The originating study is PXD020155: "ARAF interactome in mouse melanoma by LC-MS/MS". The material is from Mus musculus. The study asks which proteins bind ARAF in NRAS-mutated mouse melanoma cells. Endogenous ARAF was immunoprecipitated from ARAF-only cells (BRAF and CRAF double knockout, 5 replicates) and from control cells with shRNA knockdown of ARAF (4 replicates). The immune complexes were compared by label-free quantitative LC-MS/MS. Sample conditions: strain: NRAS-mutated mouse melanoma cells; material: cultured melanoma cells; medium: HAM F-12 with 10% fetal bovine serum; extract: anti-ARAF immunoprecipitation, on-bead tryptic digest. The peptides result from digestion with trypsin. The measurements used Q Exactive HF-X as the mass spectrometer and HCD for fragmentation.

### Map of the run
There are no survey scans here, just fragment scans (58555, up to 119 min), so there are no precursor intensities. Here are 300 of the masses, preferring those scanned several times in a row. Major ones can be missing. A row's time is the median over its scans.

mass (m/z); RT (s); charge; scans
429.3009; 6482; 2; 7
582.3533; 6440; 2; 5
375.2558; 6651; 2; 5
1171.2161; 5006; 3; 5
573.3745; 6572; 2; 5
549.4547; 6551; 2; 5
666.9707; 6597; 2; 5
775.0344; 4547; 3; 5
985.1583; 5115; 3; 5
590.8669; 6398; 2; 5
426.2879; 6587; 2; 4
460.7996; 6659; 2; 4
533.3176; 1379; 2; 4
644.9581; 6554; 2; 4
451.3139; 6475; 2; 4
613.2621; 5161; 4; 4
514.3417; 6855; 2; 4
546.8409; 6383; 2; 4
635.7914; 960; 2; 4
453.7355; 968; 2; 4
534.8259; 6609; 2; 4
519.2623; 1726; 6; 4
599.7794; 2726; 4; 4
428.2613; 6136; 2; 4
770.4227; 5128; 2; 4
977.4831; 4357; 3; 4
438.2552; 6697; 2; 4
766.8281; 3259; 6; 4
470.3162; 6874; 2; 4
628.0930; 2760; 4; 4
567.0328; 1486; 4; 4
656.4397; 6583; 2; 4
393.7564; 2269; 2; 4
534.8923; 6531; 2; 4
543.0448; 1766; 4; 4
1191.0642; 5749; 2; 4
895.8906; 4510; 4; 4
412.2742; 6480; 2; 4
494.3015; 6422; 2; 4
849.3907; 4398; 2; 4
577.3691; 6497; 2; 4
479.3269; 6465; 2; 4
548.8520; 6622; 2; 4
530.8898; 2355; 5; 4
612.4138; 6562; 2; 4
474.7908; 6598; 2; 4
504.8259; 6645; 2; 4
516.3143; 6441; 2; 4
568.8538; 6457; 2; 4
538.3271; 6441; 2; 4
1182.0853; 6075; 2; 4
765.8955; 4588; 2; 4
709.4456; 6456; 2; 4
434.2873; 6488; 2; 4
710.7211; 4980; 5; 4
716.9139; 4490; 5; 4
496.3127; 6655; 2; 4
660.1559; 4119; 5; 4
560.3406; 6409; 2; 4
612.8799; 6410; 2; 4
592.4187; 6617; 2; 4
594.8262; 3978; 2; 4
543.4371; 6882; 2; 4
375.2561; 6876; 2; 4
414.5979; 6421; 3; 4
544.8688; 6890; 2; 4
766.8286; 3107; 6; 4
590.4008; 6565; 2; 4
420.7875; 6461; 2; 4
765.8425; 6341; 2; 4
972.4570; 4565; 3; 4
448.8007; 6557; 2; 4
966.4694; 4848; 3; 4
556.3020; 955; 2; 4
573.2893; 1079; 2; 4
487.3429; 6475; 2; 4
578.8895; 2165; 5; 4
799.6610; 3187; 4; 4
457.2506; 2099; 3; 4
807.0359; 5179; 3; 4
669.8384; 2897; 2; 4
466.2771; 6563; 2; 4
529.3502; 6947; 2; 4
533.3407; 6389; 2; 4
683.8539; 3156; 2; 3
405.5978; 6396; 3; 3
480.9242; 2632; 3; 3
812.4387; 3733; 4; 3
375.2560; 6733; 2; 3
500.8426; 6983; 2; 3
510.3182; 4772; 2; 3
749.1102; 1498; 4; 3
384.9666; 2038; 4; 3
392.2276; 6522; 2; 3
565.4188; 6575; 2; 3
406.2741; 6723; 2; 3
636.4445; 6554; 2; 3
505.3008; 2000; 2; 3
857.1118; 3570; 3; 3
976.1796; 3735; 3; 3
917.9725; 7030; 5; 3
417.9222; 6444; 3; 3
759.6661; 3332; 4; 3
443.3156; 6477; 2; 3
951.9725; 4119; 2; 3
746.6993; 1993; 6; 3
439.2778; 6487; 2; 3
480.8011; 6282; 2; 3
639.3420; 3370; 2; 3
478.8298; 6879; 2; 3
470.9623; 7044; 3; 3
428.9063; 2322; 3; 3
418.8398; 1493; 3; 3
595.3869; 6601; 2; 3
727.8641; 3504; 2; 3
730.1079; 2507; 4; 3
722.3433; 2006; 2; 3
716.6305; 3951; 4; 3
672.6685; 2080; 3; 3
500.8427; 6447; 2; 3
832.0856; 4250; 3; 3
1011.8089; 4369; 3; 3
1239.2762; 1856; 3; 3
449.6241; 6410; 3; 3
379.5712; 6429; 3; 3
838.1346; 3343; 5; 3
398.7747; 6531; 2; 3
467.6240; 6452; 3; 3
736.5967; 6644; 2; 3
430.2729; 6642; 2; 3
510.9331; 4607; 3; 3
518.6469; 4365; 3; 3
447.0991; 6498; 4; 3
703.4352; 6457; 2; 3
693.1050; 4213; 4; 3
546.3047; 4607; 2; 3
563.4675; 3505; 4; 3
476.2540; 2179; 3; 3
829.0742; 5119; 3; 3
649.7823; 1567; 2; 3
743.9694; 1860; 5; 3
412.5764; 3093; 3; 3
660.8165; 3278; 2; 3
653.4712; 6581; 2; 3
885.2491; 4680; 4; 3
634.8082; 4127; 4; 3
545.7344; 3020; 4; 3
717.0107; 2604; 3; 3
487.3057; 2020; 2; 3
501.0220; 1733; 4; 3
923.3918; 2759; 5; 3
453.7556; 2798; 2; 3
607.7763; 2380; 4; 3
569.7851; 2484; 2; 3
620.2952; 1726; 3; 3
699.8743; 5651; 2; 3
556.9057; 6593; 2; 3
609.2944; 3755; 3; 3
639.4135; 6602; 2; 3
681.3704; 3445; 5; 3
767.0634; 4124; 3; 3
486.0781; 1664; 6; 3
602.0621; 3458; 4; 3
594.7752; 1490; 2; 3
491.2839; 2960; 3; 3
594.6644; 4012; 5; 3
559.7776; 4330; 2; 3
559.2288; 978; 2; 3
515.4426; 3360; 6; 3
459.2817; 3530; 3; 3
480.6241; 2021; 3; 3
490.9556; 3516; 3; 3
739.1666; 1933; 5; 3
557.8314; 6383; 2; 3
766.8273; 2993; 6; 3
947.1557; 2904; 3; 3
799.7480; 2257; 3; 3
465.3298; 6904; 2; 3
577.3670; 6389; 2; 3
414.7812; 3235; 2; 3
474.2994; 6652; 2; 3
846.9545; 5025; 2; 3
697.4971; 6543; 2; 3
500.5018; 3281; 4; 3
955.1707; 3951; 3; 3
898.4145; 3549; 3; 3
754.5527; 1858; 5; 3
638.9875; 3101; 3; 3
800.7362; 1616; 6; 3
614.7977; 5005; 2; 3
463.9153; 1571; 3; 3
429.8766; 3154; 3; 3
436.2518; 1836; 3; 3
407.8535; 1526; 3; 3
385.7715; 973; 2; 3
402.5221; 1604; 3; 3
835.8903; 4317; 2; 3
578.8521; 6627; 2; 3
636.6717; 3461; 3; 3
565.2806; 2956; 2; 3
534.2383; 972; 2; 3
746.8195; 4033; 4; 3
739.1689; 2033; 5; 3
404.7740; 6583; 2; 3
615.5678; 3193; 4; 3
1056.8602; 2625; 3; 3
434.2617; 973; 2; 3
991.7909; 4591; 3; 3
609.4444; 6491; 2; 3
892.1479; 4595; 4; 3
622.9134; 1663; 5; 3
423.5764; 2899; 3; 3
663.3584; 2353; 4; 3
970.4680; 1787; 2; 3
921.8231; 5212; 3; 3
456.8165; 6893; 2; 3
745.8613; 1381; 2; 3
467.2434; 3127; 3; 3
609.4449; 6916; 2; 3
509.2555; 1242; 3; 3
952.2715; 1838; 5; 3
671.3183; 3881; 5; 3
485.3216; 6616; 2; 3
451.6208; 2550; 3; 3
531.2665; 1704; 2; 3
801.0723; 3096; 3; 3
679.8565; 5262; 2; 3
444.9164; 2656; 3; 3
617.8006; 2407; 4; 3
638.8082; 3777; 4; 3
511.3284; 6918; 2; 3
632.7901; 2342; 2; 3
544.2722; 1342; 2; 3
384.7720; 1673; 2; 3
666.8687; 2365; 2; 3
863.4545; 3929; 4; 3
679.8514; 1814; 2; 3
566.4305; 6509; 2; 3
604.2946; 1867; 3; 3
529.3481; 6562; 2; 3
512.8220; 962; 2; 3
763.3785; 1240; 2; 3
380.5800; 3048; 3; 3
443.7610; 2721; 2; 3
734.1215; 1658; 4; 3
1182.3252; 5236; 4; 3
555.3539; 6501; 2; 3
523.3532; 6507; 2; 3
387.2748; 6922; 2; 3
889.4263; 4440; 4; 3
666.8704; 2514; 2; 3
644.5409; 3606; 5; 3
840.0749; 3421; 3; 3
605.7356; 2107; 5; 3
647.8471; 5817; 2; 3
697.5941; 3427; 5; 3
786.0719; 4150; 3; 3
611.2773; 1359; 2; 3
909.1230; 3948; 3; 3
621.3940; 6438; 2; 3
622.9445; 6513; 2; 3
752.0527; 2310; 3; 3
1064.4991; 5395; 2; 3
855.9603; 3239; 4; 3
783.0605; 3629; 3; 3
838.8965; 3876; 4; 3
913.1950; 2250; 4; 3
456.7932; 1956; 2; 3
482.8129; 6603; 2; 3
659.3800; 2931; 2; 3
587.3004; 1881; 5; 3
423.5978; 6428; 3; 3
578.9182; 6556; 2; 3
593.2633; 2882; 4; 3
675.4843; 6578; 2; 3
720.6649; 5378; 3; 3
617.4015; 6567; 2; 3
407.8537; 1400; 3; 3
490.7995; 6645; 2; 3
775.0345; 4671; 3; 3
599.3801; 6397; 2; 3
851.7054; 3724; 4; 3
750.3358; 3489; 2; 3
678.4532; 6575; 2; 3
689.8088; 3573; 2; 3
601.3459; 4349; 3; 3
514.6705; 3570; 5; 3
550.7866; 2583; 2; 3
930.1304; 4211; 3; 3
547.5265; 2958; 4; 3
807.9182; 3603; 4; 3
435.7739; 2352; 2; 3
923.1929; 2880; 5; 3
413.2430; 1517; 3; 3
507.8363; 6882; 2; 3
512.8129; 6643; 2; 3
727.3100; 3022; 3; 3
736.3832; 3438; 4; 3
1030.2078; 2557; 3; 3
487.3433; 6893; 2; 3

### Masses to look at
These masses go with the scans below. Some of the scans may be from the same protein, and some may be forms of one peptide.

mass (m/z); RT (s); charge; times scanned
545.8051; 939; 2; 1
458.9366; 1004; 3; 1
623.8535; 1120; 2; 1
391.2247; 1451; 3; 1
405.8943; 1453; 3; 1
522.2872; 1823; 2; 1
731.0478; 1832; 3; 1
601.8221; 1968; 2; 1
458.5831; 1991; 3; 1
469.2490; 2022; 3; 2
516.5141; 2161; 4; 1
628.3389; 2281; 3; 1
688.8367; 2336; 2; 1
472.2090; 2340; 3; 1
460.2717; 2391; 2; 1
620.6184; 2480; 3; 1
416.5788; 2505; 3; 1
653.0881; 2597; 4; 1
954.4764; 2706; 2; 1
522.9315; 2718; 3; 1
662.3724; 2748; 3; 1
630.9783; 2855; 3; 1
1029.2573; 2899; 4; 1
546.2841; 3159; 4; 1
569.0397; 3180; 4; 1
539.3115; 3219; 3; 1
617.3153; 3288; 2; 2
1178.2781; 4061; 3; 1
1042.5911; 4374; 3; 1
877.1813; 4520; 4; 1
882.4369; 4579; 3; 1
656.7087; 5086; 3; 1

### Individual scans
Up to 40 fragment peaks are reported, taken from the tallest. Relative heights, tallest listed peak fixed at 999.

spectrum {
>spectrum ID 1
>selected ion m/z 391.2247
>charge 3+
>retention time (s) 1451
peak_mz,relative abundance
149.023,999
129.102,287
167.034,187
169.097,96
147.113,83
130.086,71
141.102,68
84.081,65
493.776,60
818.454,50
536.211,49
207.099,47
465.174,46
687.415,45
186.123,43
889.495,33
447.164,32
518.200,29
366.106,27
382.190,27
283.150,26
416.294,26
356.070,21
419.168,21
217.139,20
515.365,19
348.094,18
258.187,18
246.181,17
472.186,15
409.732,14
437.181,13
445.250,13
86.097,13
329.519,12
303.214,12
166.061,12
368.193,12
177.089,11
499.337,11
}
Sequence: GKPAMGDVLRK
Estimated confidence: almost certain
Also possible: -
Explained peaks:
ion	m/z
imm K-NH3	84.081
imm L/I	86.097
y1-H2O	129.102
y1-NH3	130.086
y1	147.113
b2-NH3	169.097
b2	186.123
y4^2	258.187
y2	303.214
y9^3	329.519
y7^2	409.732
y3	416.294
y8^2	445.250
internal PAMGD	472.186
y9^2	493.776
y4	515.365
y6	687.415
y7	818.454
y8	889.495

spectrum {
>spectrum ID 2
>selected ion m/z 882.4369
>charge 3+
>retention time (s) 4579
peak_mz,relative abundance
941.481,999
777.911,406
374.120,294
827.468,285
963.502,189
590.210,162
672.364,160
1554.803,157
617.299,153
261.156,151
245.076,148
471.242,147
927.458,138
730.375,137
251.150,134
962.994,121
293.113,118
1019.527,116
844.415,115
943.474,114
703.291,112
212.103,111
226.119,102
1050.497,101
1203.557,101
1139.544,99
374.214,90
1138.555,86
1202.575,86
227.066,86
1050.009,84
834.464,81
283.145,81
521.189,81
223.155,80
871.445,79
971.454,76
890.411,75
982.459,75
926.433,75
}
Sequence: [+42.0106]-SDEFSLADALPEQSSAKPPAVTNTK
Estimated confidence: highly likely
Also possible: -
Explained peaks:
ion	m/z
b2-H2O	227.066
b2	245.076
b3	374.120
b4	521.189
b5-H2O	590.210
b6-H2O	703.291
y15^2	777.911
y8	827.468
y16^2	834.464
y19^2	962.994
y19^2 iso1	963.502
y20^2	1019.527
y15	1554.803

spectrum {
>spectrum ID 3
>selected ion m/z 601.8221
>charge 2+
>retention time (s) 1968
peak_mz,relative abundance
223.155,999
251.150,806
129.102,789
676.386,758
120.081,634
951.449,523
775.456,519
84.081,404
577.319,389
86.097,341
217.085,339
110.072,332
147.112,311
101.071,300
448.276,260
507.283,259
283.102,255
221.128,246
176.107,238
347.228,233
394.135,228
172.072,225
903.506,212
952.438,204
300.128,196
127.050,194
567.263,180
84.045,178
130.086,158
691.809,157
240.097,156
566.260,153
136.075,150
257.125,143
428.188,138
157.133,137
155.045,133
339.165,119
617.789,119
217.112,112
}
Sequence: GNQQVVETSLK
Estimated confidence: almost certain
Also possible: -
Explained peaks:
ion	m/z
imm E-H2O	84.045
imm K-NH3	84.081
imm L/I	86.097
imm Q	101.071
y1-H2O	129.102
y1-NH3	130.086
y1	147.112
b2-NH3	155.045
b2	172.072
b3-NH3	283.102
b3	300.128
y3	347.228
b4	428.188
y4	448.276
y9-H2O^2	507.283
y5	577.319
y6	676.386
y7	775.456
y8	903.506

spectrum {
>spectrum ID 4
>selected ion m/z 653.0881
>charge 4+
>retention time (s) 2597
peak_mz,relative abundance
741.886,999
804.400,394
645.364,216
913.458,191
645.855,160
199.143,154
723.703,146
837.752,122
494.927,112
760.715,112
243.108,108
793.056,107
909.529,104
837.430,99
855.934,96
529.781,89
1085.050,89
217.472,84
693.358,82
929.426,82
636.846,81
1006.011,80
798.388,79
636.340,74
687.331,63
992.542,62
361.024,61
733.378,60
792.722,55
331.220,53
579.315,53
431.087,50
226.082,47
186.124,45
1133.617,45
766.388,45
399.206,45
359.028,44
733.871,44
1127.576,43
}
Sequence: VVNQGTGKDLDPNNVVIEQEERR
Estimated confidence: almost certain
Also possible: -
Explained peaks:
ion	m/z
internal GK	186.124
b2	199.143
internal NQ	243.108
y2	331.220
y12^3	494.927
y8^2	529.781
y9^2	579.315
y10^2	636.340
y10^2 iso1	636.846
y11^2	693.358
y19^3	723.703
y12-NH3^2	733.378
y12^2	741.886
y20^3	766.388
y21^3	804.400
y22^3	837.430
y14^2	855.934
y15^2	913.458
y17^2	1006.011
y19^2	1085.050
b11	1127.576

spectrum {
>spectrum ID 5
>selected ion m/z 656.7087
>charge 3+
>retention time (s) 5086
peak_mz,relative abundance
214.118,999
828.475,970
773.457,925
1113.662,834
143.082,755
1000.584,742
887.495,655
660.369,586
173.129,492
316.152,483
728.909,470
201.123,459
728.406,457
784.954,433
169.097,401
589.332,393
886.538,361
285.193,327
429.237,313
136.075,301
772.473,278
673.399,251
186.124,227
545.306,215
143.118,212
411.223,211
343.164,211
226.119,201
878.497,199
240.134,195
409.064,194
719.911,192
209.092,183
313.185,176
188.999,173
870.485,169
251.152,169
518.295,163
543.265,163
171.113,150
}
Sequence: AAAVSLENVLLDVKELQR
Estimated confidence: almost certain
Also possible: -
Explained peaks:
ion	m/z
b2	143.082
internal AV-CO	143.118
internal AV	171.113
internal SL-CO	173.129
a3	186.124
internal SL	201.123
b3	214.118
a4	285.193
b4	313.185
internal ENV	343.164
internal VSLE	429.237
y4	545.306
y5	673.399
y12-NH3^2	719.911
y12^2	728.406
y12^2 iso1	728.909
y6	772.473
y13^2	784.954
y14^2	828.475
y7	887.495
y8	1000.584
y9	1113.662

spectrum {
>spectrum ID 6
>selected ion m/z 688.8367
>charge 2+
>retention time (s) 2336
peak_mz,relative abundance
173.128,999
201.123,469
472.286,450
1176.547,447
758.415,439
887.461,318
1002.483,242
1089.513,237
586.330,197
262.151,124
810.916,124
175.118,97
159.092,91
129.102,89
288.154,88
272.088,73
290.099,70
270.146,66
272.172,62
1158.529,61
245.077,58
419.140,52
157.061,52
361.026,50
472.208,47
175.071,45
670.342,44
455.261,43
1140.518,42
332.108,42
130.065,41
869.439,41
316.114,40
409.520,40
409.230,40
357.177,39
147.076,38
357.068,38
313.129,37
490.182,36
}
Sequence: SLSSDEATNPISR
Estimated confidence: almost certain
Also possible: -
Explained peaks:
ion	m/z
internal SS-CO	147.076
internal SS-H2O	157.061
a2	173.128
internal SS	175.071
y1	175.118
b2	201.123
internal DE	245.077
y2	262.151
b3-H2O	270.146
internal SSD-H2O	272.088
b3	288.154
internal SSD	290.099
internal DEA	316.114
internal SDE	332.108
b4-H2O	357.177
internal SSDE	419.140
y4-NH3	455.261
b5-H2O	472.208
y4	472.286
y5	586.330
y7	758.415
y8-H2O	869.439
y8	887.461
y9	1002.483
y10	1089.513
y11-H2O	1158.529
y11	1176.547

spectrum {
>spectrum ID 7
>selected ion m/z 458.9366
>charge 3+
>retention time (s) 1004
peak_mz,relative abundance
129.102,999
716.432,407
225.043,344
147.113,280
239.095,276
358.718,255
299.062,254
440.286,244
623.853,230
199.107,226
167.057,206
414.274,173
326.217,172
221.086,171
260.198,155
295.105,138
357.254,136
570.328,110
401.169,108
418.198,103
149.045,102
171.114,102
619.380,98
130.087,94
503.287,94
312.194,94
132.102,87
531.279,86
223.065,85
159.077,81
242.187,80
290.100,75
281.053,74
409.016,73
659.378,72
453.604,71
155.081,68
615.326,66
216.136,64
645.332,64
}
Sequence: KSSDIKPGLSSKK
Estimated confidence: almost certain
Also possible: -
Explained peaks:
ion	m/z
y1-H2O	129.102
y1-NH3	130.087
y1	147.113
b2-NH3	199.107
b2	216.136
internal SSD	290.100
y7^2	358.718
b4-NH3	401.169
b4	418.198
a5	503.287
b5	531.279
internal PGLSSK	570.328
y6	619.380
y12^2	623.853
b6	659.378
y7	716.432

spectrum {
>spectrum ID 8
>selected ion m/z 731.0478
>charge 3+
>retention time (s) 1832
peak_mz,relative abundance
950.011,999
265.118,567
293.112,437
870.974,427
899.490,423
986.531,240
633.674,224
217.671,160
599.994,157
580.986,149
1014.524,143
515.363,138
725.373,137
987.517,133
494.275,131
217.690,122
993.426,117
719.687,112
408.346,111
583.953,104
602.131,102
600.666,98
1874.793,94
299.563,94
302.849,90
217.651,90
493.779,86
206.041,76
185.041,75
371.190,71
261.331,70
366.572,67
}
Sequence: YETGPGGTSR[+14.0157]GKPAMGDVLRK
Estimated confidence: less likely
Also possible: YETGPGGTSRGK[+14.0157]PAMGDVLRK (less likely)
Explained peaks (best match):
ion	m/z
a2	265.118
b2	293.112
y9^2	493.779
y4	515.363
y18^3	599.994
y19^3	633.674
p-NH3^3	725.373
y17^2	870.974
y18^2	899.490
y19^2	950.011
y9	986.531
y20^2	1014.524

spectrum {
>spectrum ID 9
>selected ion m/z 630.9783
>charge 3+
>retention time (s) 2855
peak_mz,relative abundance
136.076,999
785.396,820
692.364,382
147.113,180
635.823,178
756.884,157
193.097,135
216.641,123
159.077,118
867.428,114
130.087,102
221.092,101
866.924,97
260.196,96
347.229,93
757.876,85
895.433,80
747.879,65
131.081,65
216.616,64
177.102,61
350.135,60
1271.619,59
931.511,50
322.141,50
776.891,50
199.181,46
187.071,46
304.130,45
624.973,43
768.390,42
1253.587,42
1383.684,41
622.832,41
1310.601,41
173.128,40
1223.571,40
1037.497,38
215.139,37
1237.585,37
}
Sequence: TGYGEIN[-17.0265]GNAGEREISLK
Estimated confidence: less likely
Also possible: TGYGEINGN[-17.0265]AGEREISLK (less likely)
Explained peaks (best match):
ion	m/z
y1-NH3	130.087
a2	131.081
imm Y	136.076
y1	147.113
b2	159.077
internal GE	187.071
internal GY-CO	193.097
internal GY	221.092
y2	260.196
b3-H2O	304.130
b3	322.141
y3	347.229
internal YGE	350.135
p-H2O^3	624.973
y12^2	635.823
y13^2	692.364
y14-H2O^2	747.879
y14^2	756.884
y15-NH3^2	776.891
y15^2	785.396
y16^2	866.924
y16^2 iso1	867.428
y17^2	895.433
y8	931.511

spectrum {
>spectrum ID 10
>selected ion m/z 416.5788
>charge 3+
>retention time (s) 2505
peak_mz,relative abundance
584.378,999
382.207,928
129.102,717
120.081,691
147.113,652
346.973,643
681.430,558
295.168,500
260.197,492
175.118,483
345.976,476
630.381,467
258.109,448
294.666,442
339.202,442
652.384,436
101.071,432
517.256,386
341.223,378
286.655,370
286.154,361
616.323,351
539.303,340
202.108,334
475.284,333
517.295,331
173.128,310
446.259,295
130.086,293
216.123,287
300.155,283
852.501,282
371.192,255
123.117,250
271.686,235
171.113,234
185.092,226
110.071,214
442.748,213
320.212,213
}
Sequence: LGQPSIINHIR
Estimated confidence: highly likely
Also possible: -
Explained peaks:
ion	m/z
imm Q	101.071
imm H	110.071
b2	171.113
y1	175.118
y8^2	475.284
y4	539.303
y5	652.384
y7	852.501
Looks chimeric with: VRM[+15.9949]NVLADALK, 3+, precursor 415.90. Ions: y1 147.113, y2 260.197, y4 446.259, b4 517.256, y5 517.295, b5 616.323, y6 630.381

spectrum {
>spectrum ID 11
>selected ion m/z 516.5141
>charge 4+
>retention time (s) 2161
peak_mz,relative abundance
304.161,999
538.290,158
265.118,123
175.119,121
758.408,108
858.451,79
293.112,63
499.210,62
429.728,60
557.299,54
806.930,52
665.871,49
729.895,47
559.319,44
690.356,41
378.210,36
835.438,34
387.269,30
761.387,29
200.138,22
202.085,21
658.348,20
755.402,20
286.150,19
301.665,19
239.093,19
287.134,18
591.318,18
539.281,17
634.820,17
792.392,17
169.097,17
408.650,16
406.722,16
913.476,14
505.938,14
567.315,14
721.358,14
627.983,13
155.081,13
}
Sequence: YETGPGGTSR[+14.0157]GKPAMGDVLR
Estimated confidence: more likely than not
Also possible: YETGPGGTSRGK[+14.0157]PAMGDVLR (less likely)
Explained peaks (best match):
ion	m/z
internal GP	155.081
internal PA	169.097
y1	175.119
a2	265.118
b2	293.112
y3	387.269
y8^2	429.728
y15^3	505.938
y16^3	538.290
y17^3	557.299
y5	559.319
y6	690.356
y14^2	729.895
y15^2	758.408
y7	761.387
y16^2	806.930
y17^2	835.438
y8	858.451

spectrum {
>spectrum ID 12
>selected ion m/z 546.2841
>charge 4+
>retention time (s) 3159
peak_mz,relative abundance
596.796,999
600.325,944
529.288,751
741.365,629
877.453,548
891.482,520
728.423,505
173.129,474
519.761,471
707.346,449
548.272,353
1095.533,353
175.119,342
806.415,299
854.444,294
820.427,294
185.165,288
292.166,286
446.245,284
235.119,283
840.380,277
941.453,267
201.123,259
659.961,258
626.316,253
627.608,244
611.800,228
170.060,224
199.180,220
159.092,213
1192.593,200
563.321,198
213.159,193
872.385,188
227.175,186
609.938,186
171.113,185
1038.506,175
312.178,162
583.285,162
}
Sequence: AVAVHQAEALPGPSLDQWHR
Estimated confidence: almost certain
Also possible: -
Explained peaks:
ion	m/z
imm W	159.092
b2	171.113
y1	175.119
y2	312.178
y8^2	519.761
y9^2	548.272
y10^2	596.796
y4	626.316
b8	806.415
b9	877.453
y7	941.453
y8	1038.506
y9	1095.533
y10	1192.593

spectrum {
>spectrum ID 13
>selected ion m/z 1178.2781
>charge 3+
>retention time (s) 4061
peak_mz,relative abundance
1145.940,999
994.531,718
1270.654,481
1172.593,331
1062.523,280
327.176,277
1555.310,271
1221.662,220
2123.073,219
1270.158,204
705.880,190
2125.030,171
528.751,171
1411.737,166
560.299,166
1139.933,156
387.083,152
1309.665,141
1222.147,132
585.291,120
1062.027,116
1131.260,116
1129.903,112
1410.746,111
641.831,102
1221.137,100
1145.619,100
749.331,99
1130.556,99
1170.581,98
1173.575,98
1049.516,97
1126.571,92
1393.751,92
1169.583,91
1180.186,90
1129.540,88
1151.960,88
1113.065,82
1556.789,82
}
Sequence: RTS[+79.9663]PQVLGHILKPGTTESGALSLDPSHIGDLQK
Estimated confidence: more likely than not
Also possible: RT[+79.9663]SPQVLGHILKPGTTESGALSLDPSHIGDLQK (less likely)
Explained peaks (best match):
ion	m/z
b3-H3PO4	327.176
b9^2	528.751
y5	560.299
b10^2	585.291
b11^2	641.831
b12^2	705.880
b6	749.331
y9	994.531
y21^2	1062.027
y21^2 iso1	1062.523
p-H3PO4^3	1145.619
b10	1169.583
b10 iso1	1170.581
p-NH3^3	1172.593
b24-H3PO4^2	1221.137
b24^2	1270.158
b24^2 iso1	1270.654
y12	1309.665
b12	1410.746
y21	2123.073

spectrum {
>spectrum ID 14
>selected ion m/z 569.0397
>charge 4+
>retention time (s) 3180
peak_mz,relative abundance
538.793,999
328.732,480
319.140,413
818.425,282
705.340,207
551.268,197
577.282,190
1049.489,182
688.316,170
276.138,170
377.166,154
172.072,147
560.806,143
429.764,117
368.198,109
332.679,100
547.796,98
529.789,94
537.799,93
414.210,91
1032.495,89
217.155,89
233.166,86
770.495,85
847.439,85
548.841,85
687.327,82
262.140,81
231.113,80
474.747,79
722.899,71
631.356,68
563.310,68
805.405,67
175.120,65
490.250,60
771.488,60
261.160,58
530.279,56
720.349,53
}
Sequence: RGEAHLAVNDFDLARADFQK
Estimated confidence: highly likely
Also possible: -
Explained peaks:
ion	m/z
b5^2	276.138
b6^2	332.679
b7^2	368.198
b4	414.210
b5	551.268
y12^2	720.349
y14^2	805.405

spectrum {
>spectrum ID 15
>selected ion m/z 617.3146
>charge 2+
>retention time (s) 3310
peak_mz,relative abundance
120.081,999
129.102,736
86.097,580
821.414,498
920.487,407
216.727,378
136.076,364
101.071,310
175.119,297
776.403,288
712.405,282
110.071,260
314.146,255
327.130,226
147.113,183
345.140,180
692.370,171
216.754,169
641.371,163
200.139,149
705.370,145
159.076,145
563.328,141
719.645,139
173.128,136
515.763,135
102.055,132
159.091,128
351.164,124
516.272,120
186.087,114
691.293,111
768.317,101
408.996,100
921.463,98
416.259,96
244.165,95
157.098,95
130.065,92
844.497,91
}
Sequence: ANQVEEFLQR
Estimated confidence: almost certain
Also possible: -
Explained peaks:
ion	m/z
imm L/I	86.097
imm Q	101.071
imm E	102.055
imm F	120.081
y1	175.119
b2	186.087
b3	314.146
y3	416.259
y8-H2O^2	515.763
y4	563.328
y5	692.370
y6	821.414
y7	920.487

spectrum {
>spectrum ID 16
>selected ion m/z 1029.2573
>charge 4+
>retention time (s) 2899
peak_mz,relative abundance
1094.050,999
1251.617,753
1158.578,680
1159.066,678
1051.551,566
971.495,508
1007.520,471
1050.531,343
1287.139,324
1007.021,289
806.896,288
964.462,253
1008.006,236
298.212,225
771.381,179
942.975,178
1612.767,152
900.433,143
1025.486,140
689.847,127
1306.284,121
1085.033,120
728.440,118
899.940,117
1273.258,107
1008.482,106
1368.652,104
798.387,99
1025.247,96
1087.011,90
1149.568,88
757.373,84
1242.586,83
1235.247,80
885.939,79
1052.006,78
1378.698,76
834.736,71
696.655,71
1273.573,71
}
Sequence: no confident match

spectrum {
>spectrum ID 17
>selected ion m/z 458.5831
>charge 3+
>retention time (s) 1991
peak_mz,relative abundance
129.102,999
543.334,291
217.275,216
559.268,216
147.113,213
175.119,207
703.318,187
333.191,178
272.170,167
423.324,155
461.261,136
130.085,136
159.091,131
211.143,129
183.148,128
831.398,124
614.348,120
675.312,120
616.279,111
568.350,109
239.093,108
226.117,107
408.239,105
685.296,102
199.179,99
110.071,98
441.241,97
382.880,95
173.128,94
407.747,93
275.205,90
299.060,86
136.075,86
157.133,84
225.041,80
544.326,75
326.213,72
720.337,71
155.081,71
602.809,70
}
Sequence: GMRVDGSKPIWK
Estimated confidence: almost certain
Also possible: -
Explained peaks:
ion	m/z
y1-H2O	129.102
y1-NH3	130.085
y1	147.113
imm W	159.091
y4^2	272.170
y2	333.191
y7^2	408.239
y4	543.334
b5	559.268
b6	616.279
b7-H2O	685.296
b7	703.318
b8	831.398

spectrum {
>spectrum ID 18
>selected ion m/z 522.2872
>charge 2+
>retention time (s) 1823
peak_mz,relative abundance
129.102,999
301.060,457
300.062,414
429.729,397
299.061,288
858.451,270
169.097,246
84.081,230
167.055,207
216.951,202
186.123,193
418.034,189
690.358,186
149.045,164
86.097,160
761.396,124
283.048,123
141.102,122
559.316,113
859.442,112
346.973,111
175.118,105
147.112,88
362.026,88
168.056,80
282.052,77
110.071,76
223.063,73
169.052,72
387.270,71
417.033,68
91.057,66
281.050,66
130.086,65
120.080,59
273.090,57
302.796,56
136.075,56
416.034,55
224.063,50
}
Compared with scan 1, the neutral mass is about 128.09 Da lighter. Recurring here: that scan's b2. Shifted by that mass: scan 1's y2 to 175.118 (y1 here), y4 to 387.270 (y3 here), y6 to 559.316 (y5 here), y7 to 690.358 (y6 here), y8 to 761.396 (y7 here).
Sequence: GKPAMGDVLR
Estimated confidence: almost certain
Also possible: -
Explained peaks:
ion	m/z
imm K-NH3	84.081
imm L/I	86.097
b2-NH3	169.097
y1	175.118
b2	186.123
y3	387.270
y8^2	429.729
y5	559.316
y6	690.358
y7	761.396
y8	858.451

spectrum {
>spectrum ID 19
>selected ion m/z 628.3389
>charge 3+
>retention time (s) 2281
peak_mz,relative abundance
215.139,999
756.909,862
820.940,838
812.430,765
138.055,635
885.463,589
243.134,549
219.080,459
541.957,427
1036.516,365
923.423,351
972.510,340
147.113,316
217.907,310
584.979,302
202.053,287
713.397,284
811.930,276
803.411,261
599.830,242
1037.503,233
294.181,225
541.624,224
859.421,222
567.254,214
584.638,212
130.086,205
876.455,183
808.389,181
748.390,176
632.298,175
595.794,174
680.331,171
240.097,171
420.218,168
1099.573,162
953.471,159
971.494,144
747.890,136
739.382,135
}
Sequence: LEQSNIVKERGTAYFK
Estimated confidence: almost certain
Also possible: -
Explained peaks:
ion	m/z
y1-NH3	130.086
y1	147.113
a2	215.139
b2	243.134
y2	294.181
y10^2	599.830
y12^2	713.397
y13-NH3^2	748.390
y13^2	756.909
y14-H2O^2	811.930
y14-NH3^2	812.430
y14^2	820.940
y15-H2O^2	876.455
y15^2	885.463
y8	971.494

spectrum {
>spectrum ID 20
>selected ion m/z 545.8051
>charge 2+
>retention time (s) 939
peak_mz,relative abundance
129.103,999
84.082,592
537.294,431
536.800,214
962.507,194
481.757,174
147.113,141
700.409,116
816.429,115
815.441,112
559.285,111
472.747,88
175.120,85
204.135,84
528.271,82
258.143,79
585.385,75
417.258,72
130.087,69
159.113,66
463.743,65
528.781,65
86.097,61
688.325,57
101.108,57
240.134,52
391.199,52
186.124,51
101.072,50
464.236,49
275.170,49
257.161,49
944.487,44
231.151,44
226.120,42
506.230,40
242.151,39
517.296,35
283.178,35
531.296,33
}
Sequence: KFDDRPKGK
Estimated confidence: almost certain
Also possible: -
Explained peaks:
ion	m/z
imm K-NH3	84.082
a1	101.108
y1-H2O	129.103
y1-NH3	130.087
y1	147.113
y2-H2O	186.124
y2	204.135
internal PKG	283.178
b3	391.199
b8-H2O^2	463.743
b8-NH3^2	464.236
b8^2	472.747
y8^2	481.757
b4	506.230
p-H2O^2	536.800
p-NH3^2	537.294
y5	585.385
y6	700.409
y7	815.441
y8	962.507

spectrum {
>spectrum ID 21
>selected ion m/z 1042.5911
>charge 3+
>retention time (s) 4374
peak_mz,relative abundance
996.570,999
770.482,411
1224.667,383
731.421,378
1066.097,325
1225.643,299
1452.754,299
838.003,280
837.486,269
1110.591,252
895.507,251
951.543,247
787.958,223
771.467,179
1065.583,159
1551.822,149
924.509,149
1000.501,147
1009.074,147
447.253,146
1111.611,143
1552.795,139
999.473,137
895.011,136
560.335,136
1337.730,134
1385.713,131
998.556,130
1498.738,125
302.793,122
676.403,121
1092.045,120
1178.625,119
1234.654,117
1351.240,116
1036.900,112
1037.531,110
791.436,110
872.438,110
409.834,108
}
Sequence: IAIQHLDKISDKVLVDINNPEPLIQTAK
Estimated confidence: highly likely
Also possible: -
Explained peaks:
ion	m/z
y4	447.253
y5	560.335
b6	676.403
b13^2	731.421
y7	770.482
b14^2	787.958
b7	791.436
b15^2	837.486
b16^2	895.011
b16^2 iso1	895.507
b17^2	951.543
y9	996.570
p-NH3^3	1036.900
b19^2	1065.583
y10	1110.591
b21^2	1178.625
y11	1224.667
y22^2	1225.643
b11	1234.654
y12	1337.730
y13	1452.754
y14	1551.822

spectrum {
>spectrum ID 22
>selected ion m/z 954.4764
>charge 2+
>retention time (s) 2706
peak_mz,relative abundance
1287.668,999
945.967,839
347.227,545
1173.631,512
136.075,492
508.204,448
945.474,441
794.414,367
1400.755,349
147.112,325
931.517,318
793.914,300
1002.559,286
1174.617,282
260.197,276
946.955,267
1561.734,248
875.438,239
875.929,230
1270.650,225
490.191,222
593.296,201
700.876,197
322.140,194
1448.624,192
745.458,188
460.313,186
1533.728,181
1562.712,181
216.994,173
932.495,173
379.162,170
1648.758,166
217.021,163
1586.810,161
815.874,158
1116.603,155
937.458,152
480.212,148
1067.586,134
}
Sequence: TGYGEINGNAGEREISLK
Estimated confidence: almost certain
Also possible: -
Explained peaks:
ion	m/z
imm Y	136.075
y1	147.112
y2	260.197
b3	322.140
y3	347.227
b4	379.162
y4	460.313
a5	480.212
b5-H2O	490.191
b5	508.204
y13^2	700.876
y6	745.458
y15^2	793.914
y15^2 iso1	794.414
b16-H2O^2	815.874
y16^2	875.438
y8	931.517
p-H2O^2	945.474
p-NH3^2	945.967
y9	1002.559
y10	1116.603
y11	1173.631
y12-NH3	1270.650
y12	1287.668
y13	1400.755
b14	1448.624
a15	1533.728
b15	1561.734
y15	1586.810
b16	1648.758

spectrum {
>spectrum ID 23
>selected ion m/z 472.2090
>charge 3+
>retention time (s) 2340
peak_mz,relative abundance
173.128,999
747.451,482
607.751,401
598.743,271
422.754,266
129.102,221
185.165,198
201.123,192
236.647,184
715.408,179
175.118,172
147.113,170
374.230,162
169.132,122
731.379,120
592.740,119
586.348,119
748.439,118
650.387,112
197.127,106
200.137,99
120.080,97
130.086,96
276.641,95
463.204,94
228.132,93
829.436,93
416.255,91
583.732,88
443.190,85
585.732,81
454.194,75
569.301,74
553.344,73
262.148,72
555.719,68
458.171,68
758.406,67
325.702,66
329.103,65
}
Relative to scan 6, this peptide measures about 37.95 Da heavier. Recurring here: scan 6's b2, y1, y2 and y7.
Sequence: SLSSDEATNPISR with a calcium ion in place of two protons (+37.947 Da); the site is not settled
Estimated confidence: highly likely
Also possible: -
Explained peaks:
ion	m/z
a2	173.128
y1	175.118
b2	201.123
y4-NH3^2	228.132
y4^2	236.647
y2	262.148
y8-H2O^2	454.194
y8^2	463.204
y10-NH3^2	555.719
y5-NH3	569.301
y11-H2O^2	598.743
y11^2	607.751
y7	758.406

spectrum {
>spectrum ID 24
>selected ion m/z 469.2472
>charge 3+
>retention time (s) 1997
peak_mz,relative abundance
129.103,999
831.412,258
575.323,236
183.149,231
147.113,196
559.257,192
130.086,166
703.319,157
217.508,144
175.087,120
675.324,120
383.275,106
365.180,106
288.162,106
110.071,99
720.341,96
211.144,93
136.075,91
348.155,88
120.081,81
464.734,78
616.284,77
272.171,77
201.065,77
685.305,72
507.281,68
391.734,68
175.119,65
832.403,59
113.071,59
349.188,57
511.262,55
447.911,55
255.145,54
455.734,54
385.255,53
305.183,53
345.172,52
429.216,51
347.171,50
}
Compared with scan 17, this peptide measures about 31.99 Da heavier. Recurring here: that scan's b5, b6, b7, b8 and y1. Shifted by that mass, divided by the ion's charge: scan 17's y2 to 365.180, y4 to 575.323, y4^2 to 288.162.
Sequence: GMRVDGSKPIW[+31.9898]K
Estimated confidence: highly likely
Also possible: -
Explained peaks:
ion	m/z
y1-H2O	129.103
y1-NH3	130.086
y1	147.113
y4^2	288.162
b3	345.172
y2-H2O	347.171
y2-NH3	348.155
y2	365.180
b9-H2O^2	455.734
b9^2	464.734
b5	559.257
y4	575.323
b6	616.284
a7	675.324
b7-H2O	685.305
b7	703.319
b8	831.412

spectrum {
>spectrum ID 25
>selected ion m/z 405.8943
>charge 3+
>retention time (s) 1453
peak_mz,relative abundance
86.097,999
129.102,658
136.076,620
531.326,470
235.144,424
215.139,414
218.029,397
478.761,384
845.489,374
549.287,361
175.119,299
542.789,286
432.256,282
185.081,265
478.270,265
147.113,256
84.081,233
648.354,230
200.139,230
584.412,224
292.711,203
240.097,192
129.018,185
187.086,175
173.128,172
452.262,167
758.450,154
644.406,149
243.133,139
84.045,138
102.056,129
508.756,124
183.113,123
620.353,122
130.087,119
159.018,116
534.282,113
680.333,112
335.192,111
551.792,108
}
Sequence: LEQSNIVKER
Estimated confidence: almost certain
Also possible: -
Explained peaks:
ion	m/z
imm E-H2O	84.045
imm K-NH3	84.081
imm L/I	86.097
imm E	102.056
y1	175.119
a2	215.139
b2	243.133
y3	432.256
y8-H2O^2	478.270
y8-NH3^2	478.761
y4	531.326
y9-H2O^2	542.789
y9^2	551.792
y5	644.406
y6	758.450
y7	845.489

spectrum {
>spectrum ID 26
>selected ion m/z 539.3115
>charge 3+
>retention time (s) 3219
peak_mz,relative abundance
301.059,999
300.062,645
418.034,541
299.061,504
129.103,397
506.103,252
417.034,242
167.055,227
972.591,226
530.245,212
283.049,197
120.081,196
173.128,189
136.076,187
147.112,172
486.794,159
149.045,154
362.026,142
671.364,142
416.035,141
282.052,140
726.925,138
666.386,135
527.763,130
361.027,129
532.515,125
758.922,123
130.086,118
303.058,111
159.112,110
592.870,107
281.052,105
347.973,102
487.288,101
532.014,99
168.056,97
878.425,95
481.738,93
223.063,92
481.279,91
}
Sequence: VGQM[+15.9949]VISGVDRVLVK
Estimated confidence: highly likely
Also possible: -
Explained peaks:
ion	m/z
a2	129.103
y1-NH3	130.086
y1	147.112
y9^2	486.794
y11^2	592.870
y12^2	666.386
y14-CH4SO^2	726.925
y14^2	758.922

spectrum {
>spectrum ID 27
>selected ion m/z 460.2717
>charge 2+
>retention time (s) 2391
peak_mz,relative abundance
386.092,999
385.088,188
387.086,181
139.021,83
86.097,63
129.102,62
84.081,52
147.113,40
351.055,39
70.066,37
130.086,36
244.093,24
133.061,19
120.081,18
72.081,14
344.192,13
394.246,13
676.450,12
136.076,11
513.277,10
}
Sequence: DQIRFLK
Estimated confidence: more likely than not
Also possible: ENLRLFK (less likely)
Explained peaks (best match):
ion	m/z
imm K-NH3	84.081
imm L/I	86.097
imm F	120.081
y1-H2O	129.102
y1-NH3	130.086
y1	147.113
b2	244.093
y6-NH3^2	394.246
b4	513.277
y5	676.450

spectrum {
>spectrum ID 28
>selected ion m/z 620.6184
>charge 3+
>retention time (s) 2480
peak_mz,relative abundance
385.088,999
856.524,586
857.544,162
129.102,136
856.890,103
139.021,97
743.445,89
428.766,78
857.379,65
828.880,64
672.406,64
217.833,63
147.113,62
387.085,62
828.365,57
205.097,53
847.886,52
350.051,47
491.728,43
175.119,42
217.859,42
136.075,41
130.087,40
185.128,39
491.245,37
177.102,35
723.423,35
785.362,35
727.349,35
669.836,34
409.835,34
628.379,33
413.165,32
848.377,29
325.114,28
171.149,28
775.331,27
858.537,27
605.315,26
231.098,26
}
Sequence: FGSDDEGRYLTQETNK
Estimated confidence: highly likely
Also possible: -
Explained peaks:
ion	m/z
y1-H2O	129.102
y1-NH3	130.087
imm Y	136.075
y1	147.113
a2	177.102
b2	205.097
y4	491.245
y10^2	605.315
y11^2	669.836
y12^2	727.349
y15-H2O^2	847.886
y15^2	856.890
b15^2	857.379

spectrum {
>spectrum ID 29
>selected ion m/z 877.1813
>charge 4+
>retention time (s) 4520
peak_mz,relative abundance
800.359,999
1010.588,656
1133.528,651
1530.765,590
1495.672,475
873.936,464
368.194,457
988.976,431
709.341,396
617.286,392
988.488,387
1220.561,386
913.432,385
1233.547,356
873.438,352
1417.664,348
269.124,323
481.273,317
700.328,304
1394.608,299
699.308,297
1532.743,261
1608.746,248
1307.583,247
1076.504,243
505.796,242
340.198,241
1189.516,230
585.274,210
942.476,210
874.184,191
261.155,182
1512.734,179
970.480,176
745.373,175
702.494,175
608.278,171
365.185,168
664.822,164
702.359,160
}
Sequence: SGETQAVDKTDTIAIPNGVITSSSGYITNGYMSK
Estimated confidence: highly likely
Also possible: -
Explained peaks:
ion	m/z
internal PNG	269.124
y3	365.185
internal PNGV	368.194
internal PNGVI	481.273
y5	585.274
b12-H2O^2	608.278
b12^2	617.286
b13-H2O^2	664.822
y6	699.308
b14-H2O^2	700.328
b14^2	709.341
y7	800.359
y17-H2O^2	873.936
y8	913.432
y19^2	988.488
y9	1076.504
y10	1133.528
y11	1220.561
b12	1233.547
y12	1307.583
y13	1394.608
b14	1417.664
y14	1495.672
b15-H2O	1512.734
b15	1530.765
y15	1608.746

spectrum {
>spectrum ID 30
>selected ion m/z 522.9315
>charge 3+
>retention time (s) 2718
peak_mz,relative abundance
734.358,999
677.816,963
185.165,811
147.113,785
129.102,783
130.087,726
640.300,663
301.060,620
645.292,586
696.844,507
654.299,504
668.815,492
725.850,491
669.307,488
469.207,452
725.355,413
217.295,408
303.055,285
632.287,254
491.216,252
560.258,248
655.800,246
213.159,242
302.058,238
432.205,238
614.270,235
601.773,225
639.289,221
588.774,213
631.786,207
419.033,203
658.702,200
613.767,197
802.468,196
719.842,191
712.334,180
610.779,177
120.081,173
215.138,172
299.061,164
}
Sequence: VLNGNQQVVETSLK and a calcium ion in place of two protons (+37.947 Da), position not fixed by the fragments
Estimated confidence: about even
Also possible: -
Explained peaks:
ion	m/z
y1-H2O	129.102
y1-NH3	130.087
y1	147.113
a2	185.165
b2	213.159
y12-H2O^2	668.815
y12-NH3^2	669.307
y12^2	677.816
y13-H2O^2	725.355
y13-NH3^2	725.850
y13^2	734.358

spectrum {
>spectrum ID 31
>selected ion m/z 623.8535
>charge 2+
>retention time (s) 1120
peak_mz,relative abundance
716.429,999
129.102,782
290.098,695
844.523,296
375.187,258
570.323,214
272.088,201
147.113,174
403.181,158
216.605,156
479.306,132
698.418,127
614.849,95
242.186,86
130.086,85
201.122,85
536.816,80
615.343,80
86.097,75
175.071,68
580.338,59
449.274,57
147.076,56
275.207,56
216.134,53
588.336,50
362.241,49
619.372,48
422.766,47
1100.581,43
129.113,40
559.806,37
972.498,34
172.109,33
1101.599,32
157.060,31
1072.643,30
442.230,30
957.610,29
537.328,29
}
Against scan 7, the neutral mass is about 128.10 Da lighter. The peaks in common include scan 7's y1, y6 and y7. Moved by the same mass: scan 7's b4 to 290.098 (b3 here), b5 to 403.181 (b4 here).
Sequence: SSDIKPGLSSKK
Estimated confidence: almost certain
Also possible: -
Explained peaks:
ion	m/z
imm L/I	86.097
y1-H2O	129.102
y1-NH3	130.086
a2	147.076
y1	147.113
b2-H2O	157.060
b2	175.071
internal LS	201.122
internal SK	216.134
internal IK	242.186
b3-H2O	272.088
y2	275.207
b3	290.098
y3	362.241
a4	375.187
b4	403.181
y8^2	422.766
internal PGLSS	442.230
y4	449.274
y9^2	479.306
y10^2	536.816
internal PGLSSK	570.323
y11^2	580.338
p-H2O^2	614.849
p-NH3^2	615.343
y6	619.372
y7-H2O	698.418
y7	716.429
y8	844.523
y9	957.610
b10	972.498
y10	1072.643

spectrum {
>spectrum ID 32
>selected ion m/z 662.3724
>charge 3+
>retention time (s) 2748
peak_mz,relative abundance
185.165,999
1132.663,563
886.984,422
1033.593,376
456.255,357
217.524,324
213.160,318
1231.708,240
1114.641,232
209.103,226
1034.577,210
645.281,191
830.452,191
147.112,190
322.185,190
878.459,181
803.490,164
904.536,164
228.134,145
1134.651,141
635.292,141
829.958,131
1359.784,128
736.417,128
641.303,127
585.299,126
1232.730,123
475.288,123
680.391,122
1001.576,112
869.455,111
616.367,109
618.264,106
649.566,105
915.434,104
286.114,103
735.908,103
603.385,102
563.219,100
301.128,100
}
Sequence: VLNGNQQVVETSLKQTVK
Estimated confidence: almost certain
Also possible: -
Explained peaks:
ion	m/z
y1	147.112
a2	185.165
b2	213.160
internal LN	228.134
internal NGN	286.114
y4	475.288
y5	603.385
y11^2	616.367
y12^2	680.391
y13-NH3^2	735.908
y7	803.490
y15^2	829.958
y15^2 iso1	830.452
y16-NH3^2	878.459
y16^2	886.984
y8	904.536
y9	1033.593
y10-H2O	1114.641
y10	1132.663
y11	1231.708
y12	1359.784

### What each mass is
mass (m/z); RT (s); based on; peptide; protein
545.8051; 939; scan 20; KFDDRPKGK; Nufip2
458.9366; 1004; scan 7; KSSDIKPGLSSKK; Nufip2
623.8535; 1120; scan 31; SSDIKPGLSSKK; Nufip2
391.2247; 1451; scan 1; GKPAMGDVLRK; Nufip2
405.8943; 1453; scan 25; LEQSNIVKER; Fkbp4
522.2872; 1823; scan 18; GKPAMGDVLR; Nufip2
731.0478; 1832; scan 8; YETGPGGTSR[+14.0157]GKPAMGDVLRK (only a guess); Nufip2, if the peptide is right
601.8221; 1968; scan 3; GNQQVVETSLK; Nufip2
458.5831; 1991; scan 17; GMRVDGSKPIWK; Nufip2
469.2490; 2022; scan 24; GMRVDGSKPIW[+31.9898]K; Nufip2
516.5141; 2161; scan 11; YETGPGGTSR[+14.0157]GKPAMGDVLR (site uncertain); Nufip2
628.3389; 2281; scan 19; LEQSNIVKERGTAYFK; Fkbp4
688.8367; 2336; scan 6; SLSSDEATNPISR; Nufip2
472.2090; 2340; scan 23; SLSSDEATNPISR, carrying a calcium ion in place of two protons (+37.947 Da) at an undetermined site; Nufip2
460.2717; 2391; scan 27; DQIRFLK (uncertain); Nek1, if the peptide is right
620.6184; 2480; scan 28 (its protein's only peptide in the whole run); FGSDDEGRYLTQETNK; Pthlh (rests on one peptide)
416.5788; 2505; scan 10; LGQPSIINHIR; Btbd9
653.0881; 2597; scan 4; VVNQGTGKDLDPNNVVIEQEERR; Zcchc17
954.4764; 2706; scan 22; TGYGEINGNAGEREISLK; Nufip2
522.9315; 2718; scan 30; VLNGNQQVVETSLK plus a calcium ion in place of two protons (+37.947 Da), site not determined (only a guess); Nufip2, if the peptide is right
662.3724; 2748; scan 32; VLNGNQQVVETSLKQTVK; Nufip2
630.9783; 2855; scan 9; TGYGEIN[-17.0265]GNAGEREISLK (only a guess); Nufip2, if the peptide is right
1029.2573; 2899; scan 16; not assigned; -
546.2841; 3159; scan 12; AVAVHQAEALPGPSLDQWHR; Arl6ip4
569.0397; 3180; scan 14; RGEAHLAVNDFDLARADFQK; Fkbp4
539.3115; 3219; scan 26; VGQM[+15.9949]VISGVDRVLVK; Plin3
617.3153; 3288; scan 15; ANQVEEFLQR; Nek1
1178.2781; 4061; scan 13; RTS[+79.9663]PQVLGHILKPGTTESGALSLDPSHIGDLQK (site uncertain); Nufip2
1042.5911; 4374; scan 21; IAIQHLDKISDKVLVDINNPEPLIQTAK; Cct5
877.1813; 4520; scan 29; SGETQAVDKTDTIAIPNGVITSSSGYITNGYMSK; Nufip2
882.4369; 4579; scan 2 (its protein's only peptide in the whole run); [+42.0106]-SDEFSLADALPEQSSAKPPAVTNTK; Mapk1ip1l (rests on one peptide)
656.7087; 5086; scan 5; AAAVSLENVLLDVKELQR; Fmnl2

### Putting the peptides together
- Scans 1, 3, 6, 7, 11, 13, 17, 18, 20, 22, 23, 24, 29, 31 and 32: 13 peptides of FMR1-interacting protein NUFIP2 (Nufip2, Q5F2E7). These scans cover residues 93-141, 173-206, 270-322 and 568-600 of its 692 residues. Scans 8, 9 and 30 may belong here too.
- Scans 14, 19 and 25: 3 peptides of Peptidyl-prolyl cis-trans isomerase FKBP4 (Fkbp4, P30416). These scans cover residues 267-282 and 359-378 of its 458 residues.